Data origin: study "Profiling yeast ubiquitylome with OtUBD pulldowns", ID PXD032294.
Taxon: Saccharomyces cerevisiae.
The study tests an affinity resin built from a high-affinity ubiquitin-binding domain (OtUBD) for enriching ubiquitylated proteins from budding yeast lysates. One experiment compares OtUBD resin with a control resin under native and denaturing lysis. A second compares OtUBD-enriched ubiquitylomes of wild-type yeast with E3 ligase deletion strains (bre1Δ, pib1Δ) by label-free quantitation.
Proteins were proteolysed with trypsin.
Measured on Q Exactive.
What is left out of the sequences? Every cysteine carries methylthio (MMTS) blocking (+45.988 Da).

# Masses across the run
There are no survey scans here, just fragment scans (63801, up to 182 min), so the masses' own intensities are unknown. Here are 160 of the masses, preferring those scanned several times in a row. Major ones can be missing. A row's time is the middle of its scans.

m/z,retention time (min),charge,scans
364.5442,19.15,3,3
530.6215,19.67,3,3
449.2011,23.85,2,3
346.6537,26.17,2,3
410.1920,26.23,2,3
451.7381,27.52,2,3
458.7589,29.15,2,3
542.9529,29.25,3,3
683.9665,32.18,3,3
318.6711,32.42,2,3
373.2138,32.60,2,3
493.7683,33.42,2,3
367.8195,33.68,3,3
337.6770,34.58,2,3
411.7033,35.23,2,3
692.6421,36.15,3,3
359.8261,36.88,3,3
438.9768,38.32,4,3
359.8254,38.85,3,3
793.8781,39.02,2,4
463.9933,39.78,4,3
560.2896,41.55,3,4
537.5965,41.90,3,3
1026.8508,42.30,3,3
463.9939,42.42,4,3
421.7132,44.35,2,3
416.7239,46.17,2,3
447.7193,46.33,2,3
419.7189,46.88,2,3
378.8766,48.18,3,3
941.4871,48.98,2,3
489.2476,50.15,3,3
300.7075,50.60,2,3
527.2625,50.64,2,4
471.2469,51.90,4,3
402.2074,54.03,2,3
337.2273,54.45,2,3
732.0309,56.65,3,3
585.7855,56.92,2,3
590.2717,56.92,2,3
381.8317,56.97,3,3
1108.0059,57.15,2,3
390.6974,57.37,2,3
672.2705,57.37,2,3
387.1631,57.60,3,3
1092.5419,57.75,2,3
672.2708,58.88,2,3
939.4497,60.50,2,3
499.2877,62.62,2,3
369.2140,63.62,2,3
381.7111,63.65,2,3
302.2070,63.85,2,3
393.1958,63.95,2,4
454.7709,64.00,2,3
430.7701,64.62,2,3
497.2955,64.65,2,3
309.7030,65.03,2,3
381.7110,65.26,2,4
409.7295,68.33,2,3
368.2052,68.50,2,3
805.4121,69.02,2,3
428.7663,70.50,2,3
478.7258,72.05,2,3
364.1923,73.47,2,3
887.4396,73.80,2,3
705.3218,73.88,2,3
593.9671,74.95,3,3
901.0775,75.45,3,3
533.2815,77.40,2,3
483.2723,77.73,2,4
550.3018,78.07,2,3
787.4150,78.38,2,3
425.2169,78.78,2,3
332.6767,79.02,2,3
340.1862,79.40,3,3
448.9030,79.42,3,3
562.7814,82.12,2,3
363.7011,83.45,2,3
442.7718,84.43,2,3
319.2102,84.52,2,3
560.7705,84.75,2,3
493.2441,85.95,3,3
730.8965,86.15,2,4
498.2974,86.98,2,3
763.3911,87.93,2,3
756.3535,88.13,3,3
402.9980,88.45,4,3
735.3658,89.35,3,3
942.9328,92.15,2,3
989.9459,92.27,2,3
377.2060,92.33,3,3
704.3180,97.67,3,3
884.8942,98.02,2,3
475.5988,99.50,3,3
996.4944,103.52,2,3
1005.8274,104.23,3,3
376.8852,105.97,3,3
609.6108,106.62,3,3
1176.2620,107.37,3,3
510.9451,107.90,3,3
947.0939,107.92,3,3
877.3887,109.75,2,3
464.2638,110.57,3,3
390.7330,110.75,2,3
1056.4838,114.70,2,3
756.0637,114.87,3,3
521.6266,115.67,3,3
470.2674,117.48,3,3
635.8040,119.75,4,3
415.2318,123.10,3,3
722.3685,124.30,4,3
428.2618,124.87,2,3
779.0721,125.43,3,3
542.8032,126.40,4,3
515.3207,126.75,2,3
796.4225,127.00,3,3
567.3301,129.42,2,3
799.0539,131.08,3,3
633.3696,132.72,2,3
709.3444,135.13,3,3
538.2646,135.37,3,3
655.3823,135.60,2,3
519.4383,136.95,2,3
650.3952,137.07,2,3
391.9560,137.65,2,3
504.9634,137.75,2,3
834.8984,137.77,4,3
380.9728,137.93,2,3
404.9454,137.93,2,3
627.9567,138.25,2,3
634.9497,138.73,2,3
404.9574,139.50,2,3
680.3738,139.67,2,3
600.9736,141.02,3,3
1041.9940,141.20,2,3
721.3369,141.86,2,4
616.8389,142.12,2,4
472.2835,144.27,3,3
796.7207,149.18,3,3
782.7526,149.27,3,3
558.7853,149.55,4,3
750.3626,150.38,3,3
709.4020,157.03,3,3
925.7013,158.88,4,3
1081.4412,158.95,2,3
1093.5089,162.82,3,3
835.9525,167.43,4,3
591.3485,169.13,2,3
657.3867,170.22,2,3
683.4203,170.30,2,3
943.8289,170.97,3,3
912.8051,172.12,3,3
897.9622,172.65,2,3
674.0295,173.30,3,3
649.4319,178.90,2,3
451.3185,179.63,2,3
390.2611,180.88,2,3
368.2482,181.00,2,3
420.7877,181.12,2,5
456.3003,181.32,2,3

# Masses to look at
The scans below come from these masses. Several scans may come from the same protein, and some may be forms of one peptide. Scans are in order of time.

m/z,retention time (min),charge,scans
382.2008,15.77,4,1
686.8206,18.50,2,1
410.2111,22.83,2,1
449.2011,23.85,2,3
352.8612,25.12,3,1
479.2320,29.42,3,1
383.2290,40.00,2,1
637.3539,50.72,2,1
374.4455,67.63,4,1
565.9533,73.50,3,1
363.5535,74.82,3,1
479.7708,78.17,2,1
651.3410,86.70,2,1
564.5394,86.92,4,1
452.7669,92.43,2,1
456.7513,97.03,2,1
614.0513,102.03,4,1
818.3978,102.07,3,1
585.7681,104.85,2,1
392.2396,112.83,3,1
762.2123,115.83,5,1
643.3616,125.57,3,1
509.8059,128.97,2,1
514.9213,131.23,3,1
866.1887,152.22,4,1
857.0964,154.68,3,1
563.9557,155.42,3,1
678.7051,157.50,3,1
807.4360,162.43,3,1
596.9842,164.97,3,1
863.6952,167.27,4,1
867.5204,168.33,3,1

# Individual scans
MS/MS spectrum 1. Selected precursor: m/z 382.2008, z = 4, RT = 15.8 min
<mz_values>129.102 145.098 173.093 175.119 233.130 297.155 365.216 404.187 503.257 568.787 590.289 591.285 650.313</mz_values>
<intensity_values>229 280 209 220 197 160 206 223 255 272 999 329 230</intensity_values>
Assigned peaks: y1 175.119, b4 503.257, y9²⁺ 568.787, b5 590.289, y10²⁺ 650.313
Sequence: KPYNSNRPHQQR via the M+1 peak
Match confidence: probable
Lower-ranked matches: none
Protein: Eukaryotic initiation factor 4F subunit p150 (TIF4631, P39935)

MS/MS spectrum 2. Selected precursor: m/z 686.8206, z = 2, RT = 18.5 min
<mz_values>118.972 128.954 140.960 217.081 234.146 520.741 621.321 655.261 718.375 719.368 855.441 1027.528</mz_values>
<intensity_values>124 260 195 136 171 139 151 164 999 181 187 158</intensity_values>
Assigned peaks: b2 217.081, y2 234.146, y6 621.321, b6 655.261, y7 718.375, y8 855.441, y10 1027.528
Sequence: TDETAHPTQSASK
Match confidence: confident
Lower-ranked matches: none
Protein: Eukaryotic initiation factor 4F subunit p150 (TIF4631, P39935)

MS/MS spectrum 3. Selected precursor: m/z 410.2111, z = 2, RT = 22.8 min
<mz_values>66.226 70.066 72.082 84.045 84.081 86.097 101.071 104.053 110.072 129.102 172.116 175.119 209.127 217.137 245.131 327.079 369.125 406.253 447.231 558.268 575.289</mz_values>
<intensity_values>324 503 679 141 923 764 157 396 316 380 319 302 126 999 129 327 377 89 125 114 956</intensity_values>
Assigned peaks: imm. Q-NH3 84.045, imm. L/I 86.097, imm. Q 101.071, imm. M 104.053, y1 175.119, a2 217.137, b2 245.131, y4 447.231, b5 558.268, y5 575.289
Sequence: MIQNASR
Match confidence: confident
Lower-ranked matches: none
Protein: Transcription factor tau 60 kDa subunit (TFC8, Q12308)

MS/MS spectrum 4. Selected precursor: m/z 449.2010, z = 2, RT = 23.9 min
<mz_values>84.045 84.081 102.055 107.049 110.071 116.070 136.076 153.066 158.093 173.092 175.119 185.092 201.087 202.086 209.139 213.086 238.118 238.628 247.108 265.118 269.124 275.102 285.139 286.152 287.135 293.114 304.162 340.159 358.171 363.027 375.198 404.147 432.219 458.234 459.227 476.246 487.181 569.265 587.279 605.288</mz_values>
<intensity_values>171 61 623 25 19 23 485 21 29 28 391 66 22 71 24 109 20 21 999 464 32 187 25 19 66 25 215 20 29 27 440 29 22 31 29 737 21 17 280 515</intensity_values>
Assigned peaks: imm. E-H2O 84.045, a1 102.055, imm. Y 136.076, y1-NH3 158.093, TA internal 173.092, y1 175.119, AE internal 201.087, y4²⁺ 238.628, a2 265.118, b2-H2O 275.102, y2-H2O 286.152, y2-NH3 287.135, b2 293.114, y2 304.162, y3-NH3 358.171, y3 375.198, b3-H2O 404.147, y4-H2O 458.234, y4 476.246, y5-H2O 587.279, y5 605.288
Sequence: EYETAER
Match confidence: confident
Lower-ranked matches: none
Protein: Large ribosomal subunit protein uL30A (RPL7A, P05737) (or a close relative)

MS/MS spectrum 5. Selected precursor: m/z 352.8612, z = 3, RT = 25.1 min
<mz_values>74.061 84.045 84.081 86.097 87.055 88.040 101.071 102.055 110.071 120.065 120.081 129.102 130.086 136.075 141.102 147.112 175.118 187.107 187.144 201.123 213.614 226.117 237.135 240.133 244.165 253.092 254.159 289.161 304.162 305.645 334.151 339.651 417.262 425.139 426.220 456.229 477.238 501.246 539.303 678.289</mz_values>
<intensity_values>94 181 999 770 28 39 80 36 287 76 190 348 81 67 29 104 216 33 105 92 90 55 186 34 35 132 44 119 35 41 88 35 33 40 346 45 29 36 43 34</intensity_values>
Assigned peaks: imm. Q-NH3 84.045, imm. K-NH3 84.081, imm. L/I 86.097, imm. N 87.055, imm. Q 101.071, imm. H 110.071, b2-H2O²⁺ 120.081, y1 175.118, y3²⁺ 213.614, b2-NH3 240.133, y2 289.161, y3 426.220, y7-NH3²⁺ 456.229, b4-NH3 501.246, y4 539.303
Sequence: KQNFIHNR
Match confidence: confident
Lower-ranked matches: none
Protein: Suppressor of yeast profilin deletion (SYP1, P25623)

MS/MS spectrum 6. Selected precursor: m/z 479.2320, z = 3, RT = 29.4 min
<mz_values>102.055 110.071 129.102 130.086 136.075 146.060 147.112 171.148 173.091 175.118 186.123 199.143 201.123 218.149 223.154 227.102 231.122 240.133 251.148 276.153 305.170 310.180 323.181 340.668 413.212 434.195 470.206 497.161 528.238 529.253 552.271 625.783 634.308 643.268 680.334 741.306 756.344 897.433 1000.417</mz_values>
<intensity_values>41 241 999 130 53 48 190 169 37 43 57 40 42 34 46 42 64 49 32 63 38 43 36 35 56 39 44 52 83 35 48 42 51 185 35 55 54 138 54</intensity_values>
Assigned peaks: imm. E 102.055, imm. H 110.071, y1-H2O 129.102, y1-NH3 130.086, y1 147.112, b2 186.123, y2 276.153, b3-H2O 305.170, b3 323.181, b6²⁺ 340.668, y3 413.212, y7-H2O²⁺ 434.195, DDHE internal 497.161, y4 528.238, y10²⁺ 625.783, y5 643.268, b6 680.334, y6 756.344, y8 1000.417
Sequence: GKHIDELDDHEK
Match confidence: confident
Lower-ranked matches: none
Protein: Deoxyhypusine synthase (DYS1, P38791)

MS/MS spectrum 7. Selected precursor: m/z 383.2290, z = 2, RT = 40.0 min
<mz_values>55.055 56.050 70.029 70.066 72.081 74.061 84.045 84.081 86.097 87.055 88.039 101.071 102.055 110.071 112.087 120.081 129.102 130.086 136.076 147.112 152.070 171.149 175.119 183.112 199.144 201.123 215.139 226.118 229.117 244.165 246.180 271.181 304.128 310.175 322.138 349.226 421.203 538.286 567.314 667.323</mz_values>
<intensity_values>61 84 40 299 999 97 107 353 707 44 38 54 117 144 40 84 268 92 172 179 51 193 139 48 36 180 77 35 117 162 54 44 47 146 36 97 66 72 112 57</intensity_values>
Assigned peaks: imm. V 72.081, imm. T 74.061, imm. K-NH3 84.081, y1-H2O 129.102, y1-NH3 130.086, imm. Y 136.076, y1 147.112, a2 171.149, b2 199.144, y2 246.180, GTY-H2O internal 304.128, GTY internal 322.138, y5 567.314
Sequence: VVGTYVK
Match confidence: probable
Lower-ranked matches: none
Protein: tRNA pseudouridine(38/39) synthase (DEG1, P31115)

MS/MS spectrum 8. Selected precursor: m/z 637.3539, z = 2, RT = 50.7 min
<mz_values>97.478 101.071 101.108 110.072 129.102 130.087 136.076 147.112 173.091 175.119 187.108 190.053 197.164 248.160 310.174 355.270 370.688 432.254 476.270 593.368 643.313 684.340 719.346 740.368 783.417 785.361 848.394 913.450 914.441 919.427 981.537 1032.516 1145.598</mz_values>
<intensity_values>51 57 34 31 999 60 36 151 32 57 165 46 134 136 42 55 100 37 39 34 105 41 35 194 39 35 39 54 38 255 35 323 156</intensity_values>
Assigned peaks: a1 101.108, y1-H2O 129.102, y1-NH3 130.087, y1 147.112, y2 248.160, b3 355.270, y4 476.270, y6 719.346, y7 848.394, b8 913.450, y8 919.427, y9 1032.516, y10 1145.598
Sequence: KIIAENEDITK
Match confidence: confident
Lower-ranked matches: none
Protein: Suppressor of yeast profilin deletion (SYP1, P25623)

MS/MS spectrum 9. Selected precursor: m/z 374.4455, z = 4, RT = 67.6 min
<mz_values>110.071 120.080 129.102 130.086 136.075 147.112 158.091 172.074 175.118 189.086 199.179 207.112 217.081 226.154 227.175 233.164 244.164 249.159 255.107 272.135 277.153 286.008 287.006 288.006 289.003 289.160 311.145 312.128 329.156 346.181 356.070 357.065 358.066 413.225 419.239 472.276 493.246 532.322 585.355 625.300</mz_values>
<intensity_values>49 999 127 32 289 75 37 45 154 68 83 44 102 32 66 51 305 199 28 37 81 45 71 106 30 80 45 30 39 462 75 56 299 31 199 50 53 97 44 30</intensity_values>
Assigned peaks: imm. H 110.071, imm. F 120.080, y1-NH3 158.091, y1 175.118, y2-NH3 272.135, y2 289.160, y3-NH3 329.156, y3 346.181, b3 413.225, y4 493.246
Sequence: FKHFIQGGSFGNR
Match confidence: probable
Lower-ranked matches: none
Protein: Large ribosomal subunit protein uL30A (RPL7A, P05737) (or a close relative)

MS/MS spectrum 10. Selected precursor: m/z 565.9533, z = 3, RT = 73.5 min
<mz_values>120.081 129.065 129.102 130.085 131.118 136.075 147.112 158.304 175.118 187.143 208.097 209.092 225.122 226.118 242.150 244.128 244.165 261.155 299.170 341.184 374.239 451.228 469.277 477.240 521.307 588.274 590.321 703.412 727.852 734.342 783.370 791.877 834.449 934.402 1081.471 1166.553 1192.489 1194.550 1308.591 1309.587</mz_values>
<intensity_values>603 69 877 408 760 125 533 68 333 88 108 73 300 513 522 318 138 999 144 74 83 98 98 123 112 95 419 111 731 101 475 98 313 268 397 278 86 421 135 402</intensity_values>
Assigned peaks: imm. F 120.081, y1-H2O 129.102, y1-NH3 130.085, y1 147.112, b2-NH3 225.122, b2 242.150, y2-NH3 244.128, y2 261.155, b3 299.170, y3 374.239, y4 521.307, b11²⁺ 588.274, y13²⁺ 727.852, y14-NH3²⁺ 783.370, y14²⁺ 791.877
Sequence: IQGGSFGNREEFINK
Match confidence: confident
Lower-ranked matches: none
Protein: Large ribosomal subunit protein uL30A (RPL7A, P05737) (or a close relative)

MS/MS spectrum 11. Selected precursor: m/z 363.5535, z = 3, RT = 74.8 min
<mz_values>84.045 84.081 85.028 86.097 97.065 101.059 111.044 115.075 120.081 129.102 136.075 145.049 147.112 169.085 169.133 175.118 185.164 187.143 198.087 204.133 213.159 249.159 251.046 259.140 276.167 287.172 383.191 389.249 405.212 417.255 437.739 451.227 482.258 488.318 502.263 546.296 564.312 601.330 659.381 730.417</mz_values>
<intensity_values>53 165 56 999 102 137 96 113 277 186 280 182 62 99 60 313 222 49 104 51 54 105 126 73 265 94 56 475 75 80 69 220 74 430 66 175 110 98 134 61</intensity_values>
Assigned peaks: imm. E-H2O 84.045, imm. K-NH3 84.081, imm. L/I 86.097, imm. F 120.081, y1 175.118, VL-CO internal 185.164, VL internal 213.159, b2-NH3 259.140, b2 276.167, y3 389.249, b3 405.212, y4 488.318, b4 502.263, b5 601.330
Sequence: FKEPVVLTR
Match confidence: confident
Lower-ranked matches: none
Protein: Suppressor of yeast profilin deletion (SYP1, P25623)

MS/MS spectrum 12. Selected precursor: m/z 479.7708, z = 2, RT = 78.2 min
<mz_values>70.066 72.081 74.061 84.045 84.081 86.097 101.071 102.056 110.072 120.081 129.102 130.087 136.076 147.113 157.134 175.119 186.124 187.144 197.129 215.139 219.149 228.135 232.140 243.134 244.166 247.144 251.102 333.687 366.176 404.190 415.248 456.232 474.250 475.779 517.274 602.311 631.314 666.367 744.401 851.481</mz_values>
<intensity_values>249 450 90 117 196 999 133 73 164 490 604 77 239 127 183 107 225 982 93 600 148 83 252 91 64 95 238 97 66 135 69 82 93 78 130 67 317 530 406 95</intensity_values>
Assigned peaks: a1 74.061, imm. L/I 86.097, y1 175.119, a2 187.144, b2-H2O 197.129, b2 215.139, IN internal 228.135, y2 232.140, y4 404.190, y5 517.274, y6 631.314, y7 744.401
Sequence: TIINLGDGR
Match confidence: confident
Lower-ranked matches: none
Protein: tRNA pseudouridine(38/39) synthase (DEG1, P31115)

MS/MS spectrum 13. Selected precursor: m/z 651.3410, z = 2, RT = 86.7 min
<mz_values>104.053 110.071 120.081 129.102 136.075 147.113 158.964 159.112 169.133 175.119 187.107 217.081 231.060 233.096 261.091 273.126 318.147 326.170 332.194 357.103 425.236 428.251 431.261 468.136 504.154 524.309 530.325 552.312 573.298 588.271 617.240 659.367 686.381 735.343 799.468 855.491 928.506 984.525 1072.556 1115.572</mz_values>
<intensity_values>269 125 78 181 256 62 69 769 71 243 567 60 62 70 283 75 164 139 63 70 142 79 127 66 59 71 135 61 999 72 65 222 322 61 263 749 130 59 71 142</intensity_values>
Assigned peaks: imm. M 104.053, y1-H2O 129.102, y1 147.113, a2 159.112, b2 187.107, ME-CO internal 233.096, ME internal 261.091, b3 318.147, EPV internal 326.170, y3 332.194, PVEV internal 425.236, y8²⁺ 428.251, y4 431.261, PVEVV internal 524.309, y5 530.325, y6 659.367, y8 855.491, y9 984.525, y10 1115.572
Sequence: SVMEPVEVVNAK
Match confidence: confident
Lower-ranked matches: none
Protein: tRNA pseudouridine(38/39) synthase (DEG1, P31115)
Likely co-fragmented peptide: DDGSELLPVSDR [z=2] - y1 175.119, b2 231.060, b5 504.154, y5 573.298, b6 617.240, y6 686.381, y7 799.468, y8 928.506, y10 1072.556

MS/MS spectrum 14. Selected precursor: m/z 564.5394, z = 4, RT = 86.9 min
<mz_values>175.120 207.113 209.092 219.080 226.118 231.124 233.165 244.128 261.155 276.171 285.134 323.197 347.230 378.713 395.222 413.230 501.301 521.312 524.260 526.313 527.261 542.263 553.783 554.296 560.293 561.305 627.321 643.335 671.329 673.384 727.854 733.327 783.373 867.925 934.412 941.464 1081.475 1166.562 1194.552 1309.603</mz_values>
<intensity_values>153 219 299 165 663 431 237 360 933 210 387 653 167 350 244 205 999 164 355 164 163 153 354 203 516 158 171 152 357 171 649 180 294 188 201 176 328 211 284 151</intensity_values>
Relative to scan 10, this peptide measures about 559.29 Da heavier. The peaks in common include scan 10's y2, y4 and y13²⁺. Shifted by that mass, divided by the ion's charge: that scan's b11²⁺ to 867.925 (b15²⁺ here).
Assigned peaks: y2-NH3 244.128, y2 261.155, b2 276.171, b3-H2O 395.222, b3 413.230, y4 521.312, KHFI internal 526.313, y9²⁺ 553.783, b4 560.293, y10²⁺ 627.321, b5 673.384, y13²⁺ 727.854, y14-NH3²⁺ 783.373, b15²⁺ 867.925, b16²⁺ 941.464
Sequence: FKHFIQGGSFGNREEFINK
Match confidence: confident
Lower-ranked matches: none
Protein: Large ribosomal subunit protein uL30A (RPL7A, P05737) (or a close relative)

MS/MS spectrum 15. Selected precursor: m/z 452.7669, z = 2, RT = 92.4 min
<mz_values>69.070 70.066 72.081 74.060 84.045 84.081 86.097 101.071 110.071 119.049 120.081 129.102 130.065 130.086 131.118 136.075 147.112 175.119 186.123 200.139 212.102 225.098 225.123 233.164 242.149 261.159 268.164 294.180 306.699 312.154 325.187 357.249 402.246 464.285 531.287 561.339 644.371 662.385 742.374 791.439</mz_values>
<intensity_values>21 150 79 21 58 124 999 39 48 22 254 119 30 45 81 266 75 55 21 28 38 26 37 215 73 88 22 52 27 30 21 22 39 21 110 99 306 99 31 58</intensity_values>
Assigned peaks: imm. V 72.081, imm. E-H2O 84.045, imm. L/I 86.097, imm. Q 101.071, imm. F 120.081, y1 175.119, a2 233.164, b2 261.159, y3 402.246, y4 531.287, y5 644.371, y6 791.439
Sequence: LFLEQVR
Match confidence: confident
Lower-ranked matches: none
Protein: Eukaryotic initiation factor 4F subunit p130 (TIF4632, P39936)

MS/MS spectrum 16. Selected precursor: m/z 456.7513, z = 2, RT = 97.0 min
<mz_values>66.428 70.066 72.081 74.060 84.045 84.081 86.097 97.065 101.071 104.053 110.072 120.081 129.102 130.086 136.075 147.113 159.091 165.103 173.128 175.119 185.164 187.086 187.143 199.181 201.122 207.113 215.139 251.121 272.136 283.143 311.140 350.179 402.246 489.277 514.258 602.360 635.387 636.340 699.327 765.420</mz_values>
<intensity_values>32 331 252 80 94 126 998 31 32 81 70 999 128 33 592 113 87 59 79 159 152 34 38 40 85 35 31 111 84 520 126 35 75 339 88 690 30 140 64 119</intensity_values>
Assigned peaks: imm. L/I 86.097, imm. F 120.081, imm. Y 136.075, LS-CO internal 173.128, y1 175.119, LS internal 201.122, y2-NH3 272.136, a2 283.143, b2 311.140, y3 402.246, y4 489.277, y5 602.360, y6 765.420
Sequence: FYLSINR
Match confidence: confident
Lower-ranked matches: none
Protein: Alpha-1,3/1,6-mannosyltransferase ALG2 (ALG2, P43636)

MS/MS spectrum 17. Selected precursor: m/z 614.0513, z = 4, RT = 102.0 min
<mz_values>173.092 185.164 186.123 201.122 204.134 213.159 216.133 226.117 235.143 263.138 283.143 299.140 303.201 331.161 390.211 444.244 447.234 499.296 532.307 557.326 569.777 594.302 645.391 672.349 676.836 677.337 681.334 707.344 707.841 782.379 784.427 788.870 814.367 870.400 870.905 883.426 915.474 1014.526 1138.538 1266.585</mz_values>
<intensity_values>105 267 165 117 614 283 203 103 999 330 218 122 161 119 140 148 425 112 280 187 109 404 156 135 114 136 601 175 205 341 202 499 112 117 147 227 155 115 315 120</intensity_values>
Assigned peaks: AT internal 173.092, y2-H2O 186.123, y2 204.134, b2 216.133, b3 331.161, y3 390.211, b4 444.244, y4 447.234, b5 557.326, y5 594.302, b6 672.349, b13-H2O²⁺ 676.836, b13-H2O²⁺ iso1 677.337, y6 681.334, y7 782.379, y8 883.426
Sequence: SKDLIDKPDDAATAETTSFGWGK
Match confidence: confident
Lower-ranked matches: none
Protein: Processing of GAS1 and ALP protein 2 (PGA2, P53903)

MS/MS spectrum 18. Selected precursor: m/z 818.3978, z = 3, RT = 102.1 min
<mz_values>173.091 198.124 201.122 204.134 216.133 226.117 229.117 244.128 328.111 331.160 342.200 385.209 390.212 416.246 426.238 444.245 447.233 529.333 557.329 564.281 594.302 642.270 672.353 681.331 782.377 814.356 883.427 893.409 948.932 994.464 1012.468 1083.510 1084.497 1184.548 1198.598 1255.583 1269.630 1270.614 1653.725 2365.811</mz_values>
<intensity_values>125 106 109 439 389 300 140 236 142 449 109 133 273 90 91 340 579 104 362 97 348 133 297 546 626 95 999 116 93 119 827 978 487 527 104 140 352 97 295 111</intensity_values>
The same neutral mass as scan 17, at another charge and at about the same time. The peaks in common include scan 17's b6, y2, y3, y4, y5, y6, y7 and y8.
Assigned peaks: AT internal 173.091, b2-H2O 198.124, DL-CO internal 201.122, y2 204.134, b2 216.133, DL internal 229.117, KD internal 244.128, PDD internal 328.111, b3 331.160, DLI internal 342.200, y3 390.212, a4 416.246, b4-H2O 426.238, b4 444.245, y4 447.233, a5 529.333, b5 557.329, b10²⁺ 564.281, y5 594.302, b6 672.353, y6 681.331, y7 782.377, y8 883.427, y18²⁺ 948.932, y9-H2O 994.464, y9 1012.468, y10 1083.510, y11 1184.548, b11 1198.598, y12 1255.583, b12 1269.630, y16 1653.725
Sequence: SKDLIDKPDDAATAETTSFGWGK
Match confidence: confident
Lower-ranked matches: none
Protein: Processing of GAS1 and ALP protein 2 (PGA2, P53903)

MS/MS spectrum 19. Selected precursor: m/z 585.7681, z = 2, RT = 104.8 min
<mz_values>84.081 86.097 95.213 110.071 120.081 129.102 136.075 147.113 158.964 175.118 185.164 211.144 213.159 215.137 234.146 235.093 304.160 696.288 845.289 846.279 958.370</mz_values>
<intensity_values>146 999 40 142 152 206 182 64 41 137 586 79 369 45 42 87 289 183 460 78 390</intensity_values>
Assigned peaks: imm. L/I 86.097, imm. Y 136.075, y1 175.118, a2 185.164, b2 213.159, y2 304.160, y6 696.288, y7 845.289, y8 958.370
Sequence: LVICGGYDER
Match confidence: confident
Lower-ranked matches: none
Protein: Alpha-1,3/1,6-mannosyltransferase ALG2 (ALG2, P43636)

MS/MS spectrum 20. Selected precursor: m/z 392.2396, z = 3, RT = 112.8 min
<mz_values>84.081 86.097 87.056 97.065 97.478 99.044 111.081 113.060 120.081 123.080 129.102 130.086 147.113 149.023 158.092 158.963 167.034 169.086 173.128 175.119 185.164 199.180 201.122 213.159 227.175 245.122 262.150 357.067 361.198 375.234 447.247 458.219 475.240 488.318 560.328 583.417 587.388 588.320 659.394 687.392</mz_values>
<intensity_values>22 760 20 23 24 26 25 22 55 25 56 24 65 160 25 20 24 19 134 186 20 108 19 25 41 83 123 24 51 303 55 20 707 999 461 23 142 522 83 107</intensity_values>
Assigned peaks: imm. L/I 86.097, imm. N 87.056, imm. F 120.081, y1-NH3 158.092, IS-CO internal 173.128, y1 175.119, LV-CO internal 185.164, LI-CO internal 199.180, IS internal 201.122, LV internal 213.159, LI internal 227.175, y2-NH3 245.122, y2 262.150, b3 361.198, y3 375.234, a4 447.247, b4 475.240, y4 488.318, a5 560.328, y5 587.388, b5 588.320, a6 659.394, b6 687.392
Sequence: RGFNLVLISR
Match confidence: confident
Lower-ranked matches: none
Protein: Very-long-chain 3-oxoacyl-CoA reductase (IFA38, P38286) (or a close relative)

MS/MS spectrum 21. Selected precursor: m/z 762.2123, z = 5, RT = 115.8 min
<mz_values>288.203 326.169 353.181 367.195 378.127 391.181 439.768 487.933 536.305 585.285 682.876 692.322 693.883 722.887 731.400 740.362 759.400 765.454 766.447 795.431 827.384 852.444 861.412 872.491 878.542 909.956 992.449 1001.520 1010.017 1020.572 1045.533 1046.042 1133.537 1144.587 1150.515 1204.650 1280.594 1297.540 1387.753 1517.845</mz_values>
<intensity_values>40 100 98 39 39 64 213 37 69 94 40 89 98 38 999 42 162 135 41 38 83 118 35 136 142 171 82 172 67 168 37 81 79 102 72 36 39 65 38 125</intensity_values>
Assigned peaks: y2 288.203, PVE internal 326.169, PASP internal 353.181, y7²⁺ 439.768, y13³⁺ 487.933, PLPVE internal 536.305, PTATVD internal 585.285, y12²⁺ 682.876, b14-H2O²⁺ 693.883, y13-NH3²⁺ 722.887, y13²⁺ 731.400, b7 765.454, y14²⁺ 795.431, y15²⁺ 852.444, y7 878.542, y16²⁺ 909.956, y18-NH3²⁺ 1001.520, y18²⁺ 1010.017, b10 1020.572, y19²⁺ 1045.533, y19²⁺ iso1 1046.042, y21²⁺ 1144.587, b12 1204.650, b14-NH3 1387.753, b15 1517.845
Sequence: TKPLPVEPASPSISLPTATVDNQPSGQVDSRPLHIR via the M+2 peak
Match confidence: probable
Lower-ranked matches: none
Protein: Suppressor of yeast profilin deletion (SYP1, P25623)

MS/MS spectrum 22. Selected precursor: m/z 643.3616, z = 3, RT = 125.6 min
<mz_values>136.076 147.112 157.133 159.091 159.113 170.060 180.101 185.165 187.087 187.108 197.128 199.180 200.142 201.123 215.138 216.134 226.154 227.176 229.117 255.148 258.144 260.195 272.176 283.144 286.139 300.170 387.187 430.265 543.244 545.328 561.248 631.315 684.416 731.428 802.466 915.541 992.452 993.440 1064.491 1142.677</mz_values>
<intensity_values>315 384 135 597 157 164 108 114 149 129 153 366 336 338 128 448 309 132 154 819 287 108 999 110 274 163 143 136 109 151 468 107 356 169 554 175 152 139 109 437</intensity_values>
Assigned peaks: y1 147.112, b3²⁺ 159.091, b2 216.134, ASV internal 258.144, y2 260.195, GDI internal 286.139, b5-H2O 543.244, y5 545.328, b5 561.248, y14²⁺ 684.416, y7 731.428, y8 802.466, y9 915.541, y12 1142.677
Sequence: SKTEDPKGGIIASVGDILK
Match confidence: confident
Lower-ranked matches: none
Protein: Nucleoporin NDC1 (NDC1, P32500)

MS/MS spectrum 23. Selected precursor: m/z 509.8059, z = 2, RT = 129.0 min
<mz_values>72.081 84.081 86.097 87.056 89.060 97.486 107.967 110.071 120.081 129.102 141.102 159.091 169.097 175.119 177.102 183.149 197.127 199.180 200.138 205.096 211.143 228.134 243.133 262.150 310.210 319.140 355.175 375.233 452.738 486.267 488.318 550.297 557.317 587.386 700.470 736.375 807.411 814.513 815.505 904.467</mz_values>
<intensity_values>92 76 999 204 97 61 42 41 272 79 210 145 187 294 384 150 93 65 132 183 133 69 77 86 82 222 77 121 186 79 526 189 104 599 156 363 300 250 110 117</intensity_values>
Against scan 20, the neutral mass is about 156.10 Da lighter. Shared peaks include scan 20's y1, y2, y3, y4 and y5. Moved by the same mass: scan 20's b3 to 205.096 (b2 here), b4 to 319.140 (b3 here).
Assigned peaks: imm. V 72.081, imm. L/I 86.097, imm. N 87.056, imm. F 120.081, y1 175.119, a2 177.102, NL-CO internal 200.138, b2 205.096, NL internal 228.134, y2 262.150, b3 319.140, y3 375.233, y4 488.318, y5 587.386, y6 700.470, y7 814.513
Sequence: GFNLVLISR
Match confidence: confident
Lower-ranked matches: none
Protein: Very-long-chain 3-oxoacyl-CoA reductase (IFA38, P38286) (or a close relative)

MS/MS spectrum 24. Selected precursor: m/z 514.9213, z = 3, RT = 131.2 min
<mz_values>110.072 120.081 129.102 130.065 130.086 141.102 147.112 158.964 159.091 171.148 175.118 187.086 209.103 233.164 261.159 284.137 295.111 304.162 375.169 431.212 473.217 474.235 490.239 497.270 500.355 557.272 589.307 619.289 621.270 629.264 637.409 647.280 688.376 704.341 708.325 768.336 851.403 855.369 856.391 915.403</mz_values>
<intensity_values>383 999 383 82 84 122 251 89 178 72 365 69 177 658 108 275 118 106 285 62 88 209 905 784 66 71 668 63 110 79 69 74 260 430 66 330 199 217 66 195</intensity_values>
Assigned peaks: imm. H 110.072, imm. F 120.081, imm. W 159.091, y1 175.118, b2 209.103, PW internal 284.137, y2 304.162, y3-NH3 473.217, y3 490.239, y4 589.307, PWFSE internal 647.280, y5 688.376, b6-H2O 708.325, b7 855.369
Sequence: AHPWFSEVVWER
Match confidence: confident
Lower-ranked matches: none
Protein: cAMP-dependent protein kinase type 2 (TPK2, P06245)

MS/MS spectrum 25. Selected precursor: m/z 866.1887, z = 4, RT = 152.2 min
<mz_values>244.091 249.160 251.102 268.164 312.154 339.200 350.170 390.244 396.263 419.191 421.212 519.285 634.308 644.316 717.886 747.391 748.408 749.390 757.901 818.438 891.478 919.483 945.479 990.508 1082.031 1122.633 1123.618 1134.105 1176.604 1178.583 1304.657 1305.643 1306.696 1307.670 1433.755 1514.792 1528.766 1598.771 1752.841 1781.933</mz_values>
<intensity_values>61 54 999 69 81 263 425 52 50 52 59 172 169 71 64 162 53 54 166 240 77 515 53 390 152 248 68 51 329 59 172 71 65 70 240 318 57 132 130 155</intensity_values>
Assigned peaks: EN internal 244.091, b2 251.102, PAV internal 268.164, PIQ internal 339.200, b3 350.170, y3 390.244, b4 421.212, y4 519.285, y5 634.308, y11-NH3²⁺ 644.316, y6 747.391, y13-NH3²⁺ 749.390, y13²⁺ 757.901, y7 818.438, y16²⁺ 891.478, y8 919.483, y9 990.508, y10 1176.604, y11 1304.657, y24²⁺ 1306.696, y13 1514.792, y16 1781.933
Sequence: SYVAGENESSATGWLKPAVPIQWATAIDESRK
Match confidence: probable
Lower-ranked matches: none
Protein: Alpha-1,3/1,6-mannosyltransferase ALG2 (ALG2, P43636)

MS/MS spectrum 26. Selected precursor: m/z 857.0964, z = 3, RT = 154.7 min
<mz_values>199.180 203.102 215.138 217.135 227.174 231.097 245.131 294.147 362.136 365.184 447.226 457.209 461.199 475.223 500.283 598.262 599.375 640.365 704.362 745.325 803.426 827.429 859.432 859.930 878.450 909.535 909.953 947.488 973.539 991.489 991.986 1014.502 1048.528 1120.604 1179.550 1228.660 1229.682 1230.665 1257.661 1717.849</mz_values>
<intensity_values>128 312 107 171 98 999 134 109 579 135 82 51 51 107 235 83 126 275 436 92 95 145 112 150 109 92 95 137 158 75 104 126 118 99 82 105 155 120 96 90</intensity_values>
Assigned peaks: LL-CO internal 199.180, a2 203.102, ML-CO internal 217.135, LL internal 227.174, b2 231.097, ML internal 245.131, y2 294.147, b3 362.136, y3 365.184, a4 447.226, b4-H2O 457.209, PAYE internal 461.199, b4 475.223, PAYEH internal 598.262, y6-CH4SO 640.365, y6 704.362, PAYEHF internal 745.325, y7 803.426, y15-CH4SO²⁺ 827.429, y15²⁺ 859.432, y15²⁺ iso1 859.930, y9-CH4SO 909.535, y16²⁺ 909.953, y9 973.539, y17²⁺ 991.489, y17²⁺ iso1 991.986, y10 1120.604, y11 1257.661, y15 1717.849
Sequence: TEMLLYTPAYEHFGIVPLEAM(ox)K
Match confidence: confident
Lower-ranked matches: none
Protein: Alpha-1,3/1,6-mannosyltransferase ALG2 (ALG2, P43636)

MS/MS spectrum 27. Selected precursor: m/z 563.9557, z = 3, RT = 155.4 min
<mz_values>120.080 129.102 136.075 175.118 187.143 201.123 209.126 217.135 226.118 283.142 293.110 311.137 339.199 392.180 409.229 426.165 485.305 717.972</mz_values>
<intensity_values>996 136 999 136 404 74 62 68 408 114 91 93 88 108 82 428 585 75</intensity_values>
Assigned peaks: imm. F 120.080, y1-H2O 129.102, imm. Y 136.075, PQ internal 226.118, a2 283.142, b2 311.137, YDL internal 392.180, b3 426.165, y4 485.305
Sequence: FYDLLYENFPQIK
Match confidence: probable
Lower-ranked matches: none
Protein: Pantothenate kinase CAB1 (CAB1, Q04430)

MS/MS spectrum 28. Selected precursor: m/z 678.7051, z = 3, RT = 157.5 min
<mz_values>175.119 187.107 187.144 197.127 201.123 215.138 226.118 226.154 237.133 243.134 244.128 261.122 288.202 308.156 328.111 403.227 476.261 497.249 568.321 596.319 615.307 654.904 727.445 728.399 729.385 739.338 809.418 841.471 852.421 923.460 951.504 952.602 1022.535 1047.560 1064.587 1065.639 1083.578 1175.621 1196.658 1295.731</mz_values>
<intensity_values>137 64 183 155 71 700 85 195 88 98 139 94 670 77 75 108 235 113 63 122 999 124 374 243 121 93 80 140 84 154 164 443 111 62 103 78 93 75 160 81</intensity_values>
Assigned peaks: y1 175.119, a2 215.138, VH internal 237.133, b2 243.134, PY internal 261.122, y2 288.202, y5²⁺ 308.156, PDD internal 328.111, y3 403.227, b8²⁺ 476.261, PYVH internal 497.249, PYVHV internal 596.319, y5 615.307, y6 728.399, y7 841.471, b9-H2O 1047.560, y9 1083.578, b10-H2O 1175.621, y10 1196.658, y11 1295.731
Sequence: EIPYVHVLNQLLPDDIR
Match confidence: confident
Lower-ranked matches: none
Protein: tRNA pseudouridine(38/39) synthase (DEG1, P31115)

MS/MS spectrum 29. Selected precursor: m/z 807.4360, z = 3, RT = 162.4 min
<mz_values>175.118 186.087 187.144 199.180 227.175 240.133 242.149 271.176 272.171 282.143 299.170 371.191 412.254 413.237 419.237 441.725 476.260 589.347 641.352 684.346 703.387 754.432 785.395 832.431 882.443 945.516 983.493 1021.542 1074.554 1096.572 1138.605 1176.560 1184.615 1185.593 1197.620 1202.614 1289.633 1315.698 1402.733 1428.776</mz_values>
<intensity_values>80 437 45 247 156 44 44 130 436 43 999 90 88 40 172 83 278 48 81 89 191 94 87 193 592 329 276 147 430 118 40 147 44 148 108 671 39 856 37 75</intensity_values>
Assigned peaks: y1 175.118, a2 199.180, b2 227.175, b4 413.237, y7²⁺ 441.725, b6 641.352, y5 684.346, b7 754.432, y6 785.395, y7 882.443, y8 983.493, y9 1096.572, y10 1197.620
Sequence: ILEGLDILNNQTLTPTSFFQR
Match confidence: confident
Lower-ranked matches: none
Protein: Triacylglycerol lipase 3 (TGL3, P40308)

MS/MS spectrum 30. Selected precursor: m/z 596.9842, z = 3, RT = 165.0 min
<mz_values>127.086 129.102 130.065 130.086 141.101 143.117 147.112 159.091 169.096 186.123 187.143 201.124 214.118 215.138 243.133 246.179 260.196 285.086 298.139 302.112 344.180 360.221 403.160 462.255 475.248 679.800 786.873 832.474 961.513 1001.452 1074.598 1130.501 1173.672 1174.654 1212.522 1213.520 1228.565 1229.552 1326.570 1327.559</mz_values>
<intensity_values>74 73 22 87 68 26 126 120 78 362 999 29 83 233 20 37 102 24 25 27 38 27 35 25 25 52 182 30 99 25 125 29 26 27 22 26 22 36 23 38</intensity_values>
Assigned peaks: y1-H2O 129.102, y1-NH3 130.086, y1 147.112, imm. W 159.091, a2 186.123, b2 214.118, y2 260.196, WDT internal 403.160, y4 462.255, y7 832.474, y8 961.513, y9 1074.598, y10 1173.672
Sequence: NVWDTVIEELKSDLK
Match confidence: confident
Lower-ranked matches: none
Protein: Suppressor of yeast profilin deletion (SYP1, P25623)

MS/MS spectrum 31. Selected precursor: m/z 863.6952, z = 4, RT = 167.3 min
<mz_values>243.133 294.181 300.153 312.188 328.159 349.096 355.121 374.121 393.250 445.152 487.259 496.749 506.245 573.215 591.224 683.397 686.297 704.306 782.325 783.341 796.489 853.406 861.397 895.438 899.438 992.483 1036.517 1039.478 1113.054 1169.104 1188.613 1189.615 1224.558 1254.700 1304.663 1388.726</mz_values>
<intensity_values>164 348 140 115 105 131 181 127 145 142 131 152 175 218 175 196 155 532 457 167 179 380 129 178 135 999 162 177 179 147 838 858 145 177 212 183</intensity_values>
Assigned peaks: b2 243.133, PVP internal 294.181, PIT internal 312.188, VNN internal 328.159, CAQ internal 349.096, b3-H2O 374.121, b4-H2O 445.152, y8²⁺ 496.749, y4 506.245, b5-H2O 573.215, b5 591.224, b6-H2O 686.297, b6 704.306, y7 895.438, y8 992.483, y21²⁺ 1169.104, y10 1188.613, y10 iso1 1189.615, y12 1388.726
Sequence: ELCAQLPITVLVNNVGQSHSIPVPFLETEEK via the M+1 peak
Match confidence: possible
Lower-ranked matches: ELCAQLPITVLVN(deam)NVGQSHSIPVPFLETEEK (unlikely); ELCAQLPITVLVNN(deam)VGQSHSIPVPFLETEEK (unlikely)
The extra dalton could be deamidation or an isotope peak.
Protein: Very-long-chain 3-oxoacyl-CoA reductase (IFA38, P38286) (or a close relative)

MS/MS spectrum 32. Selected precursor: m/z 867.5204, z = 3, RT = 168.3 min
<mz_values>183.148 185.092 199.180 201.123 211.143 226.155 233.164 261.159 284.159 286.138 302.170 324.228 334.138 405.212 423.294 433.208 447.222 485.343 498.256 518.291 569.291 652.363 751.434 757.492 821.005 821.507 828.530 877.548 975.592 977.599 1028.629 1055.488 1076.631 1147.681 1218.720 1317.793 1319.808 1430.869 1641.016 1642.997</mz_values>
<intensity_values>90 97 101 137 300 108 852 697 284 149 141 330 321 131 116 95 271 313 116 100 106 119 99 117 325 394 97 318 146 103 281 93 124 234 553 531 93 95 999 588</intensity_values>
Assigned peaks: LP-CO internal 183.148, VT internal 201.123, LP internal 211.143, KP internal 226.155, a2 233.164, b2 261.159, VTT-H2O internal 284.159, ADV internal 286.138, VTT internal 302.170, LPL internal 324.228, FAD internal 334.138, VLPL internal 423.294, FADV internal 433.208, b4 447.222, y4 485.343, y7 757.492, y16²⁺ 821.005, y16²⁺ iso1 821.507, y8 828.530, y17²⁺ 877.548, y9 975.592, y19²⁺ 977.599, y11 1147.681, y12 1218.720, y13 1317.793, y14 1430.869, y16 1641.016
Sequence: LFADVTTVLPLIVAATFASGKPIKK
Match confidence: confident
Lower-ranked matches: none
Protein: Deoxyhypusine synthase (DYS1, P38791)

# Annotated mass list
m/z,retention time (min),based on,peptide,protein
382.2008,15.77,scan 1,KPYNSNRPHQQR via the M+1 peak,TIF4631
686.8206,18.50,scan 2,TDETAHPTQSASK,TIF4631
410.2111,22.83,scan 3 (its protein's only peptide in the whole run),MIQNASR,TFC8 (rests on one peptide)
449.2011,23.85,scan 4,EYETAER,RPL7A (or a close relative)
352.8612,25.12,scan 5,KQNFIHNR,SYP1
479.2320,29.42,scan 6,GKHIDELDDHEK,DYS1
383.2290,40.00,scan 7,VVGTYVK,DEG1
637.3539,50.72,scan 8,KIIAENEDITK,SYP1
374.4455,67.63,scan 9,FKHFIQGGSFGNR,RPL7A (or a close relative)
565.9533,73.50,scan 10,IQGGSFGNREEFINK,RPL7A (or a close relative)
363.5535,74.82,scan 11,FKEPVVLTR,SYP1
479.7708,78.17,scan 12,TIINLGDGR,DEG1
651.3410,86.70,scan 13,SVMEPVEVVNAK,DEG1
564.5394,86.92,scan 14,FKHFIQGGSFGNREEFINK,RPL7A (or a close relative)
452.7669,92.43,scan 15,LFLEQVR,TIF4632
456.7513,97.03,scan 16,FYLSINR,ALG2
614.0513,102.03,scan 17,SKDLIDKPDDAATAETTSFGWGK,PGA2
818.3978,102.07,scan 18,SKDLIDKPDDAATAETTSFGWGK,PGA2
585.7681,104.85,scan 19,LVICGGYDER,ALG2
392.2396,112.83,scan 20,RGFNLVLISR,IFA38 (or a close relative)
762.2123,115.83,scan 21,TKPLPVEPASPSISLPTATVDNQPSGQVDSRPLHIR via the M+2 peak,SYP1
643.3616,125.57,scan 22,SKTEDPKGGIIASVGDILK,NDC1
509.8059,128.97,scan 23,GFNLVLISR,IFA38 (or a close relative)
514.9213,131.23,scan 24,AHPWFSEVVWER,TPK2
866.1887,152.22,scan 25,SYVAGENESSATGWLKPAVPIQWATAIDESRK,ALG2
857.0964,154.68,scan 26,TEMLLYTPAYEHFGIVPLEAM(ox)K,ALG2
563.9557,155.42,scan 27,FYDLLYENFPQIK,CAB1
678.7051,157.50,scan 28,EIPYVHVLNQLLPDDIR,DEG1
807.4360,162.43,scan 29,ILEGLDILNNQTLTPTSFFQR,TGL3
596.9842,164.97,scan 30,NVWDTVIEELKSDLK,SYP1
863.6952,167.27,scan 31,ELCAQLPITVLVNNVGQSHSIPVPFLETEEK via the M+1 peak (uncertain),IFA38 (or a close relative)
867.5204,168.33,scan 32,LFADVTTVLPLIVAATFASGKPIKK,DYS1

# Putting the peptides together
- Scans 1 and 2: 2 peptides of Eukaryotic initiation factor 4F subunit p150 (TIF4631, P39935). These scans cover residues 2-14 and 49-60 of its 952 residues.
- Scans 4, 9, 10 and 14: 4 peptides of Large ribosomal subunit protein uL30A (RPL7A, P05737). These scans cover residues 54-60 and 220-238 of its 244 residues. Each could also come from a close relative.
- Scans 5, 8, 11, 21 and 30: 5 peptides of Suppressor of yeast profilin deletion (SYP1, P25623). These scans cover residues 59-69, 99-113, 487-522, 531-538 and 780-788 of its 870 residues.
- Scans 6 and 32: 2 peptides of Deoxyhypusine synthase (DYS1, P38791). These scans cover residues 77-88 and 360-384 of its 387 residues.
- Scans 7, 12, 13 and 28: 4 peptides of tRNA pseudouridine(38/39) synthase (DEG1, P31115). These scans cover residues 183-199, 399-407, 410-416 and 421-432 of its 442 residues.
- Scans 16, 19, 25 and 26: 4 peptides of Alpha-1,3/1,6-mannosyltransferase ALG2 (ALG2, P43636). These scans cover residues 219-225, 252-261, 325-346 and 365-396 of its 503 residues.
- Scans 20, 23 and 31: 3 peptides of Very-long-chain 3-oxoacyl-CoA reductase (IFA38, P38286). These scans cover residues 85-94 and 134-164 of its 347 residues. Each could also come from a close relative.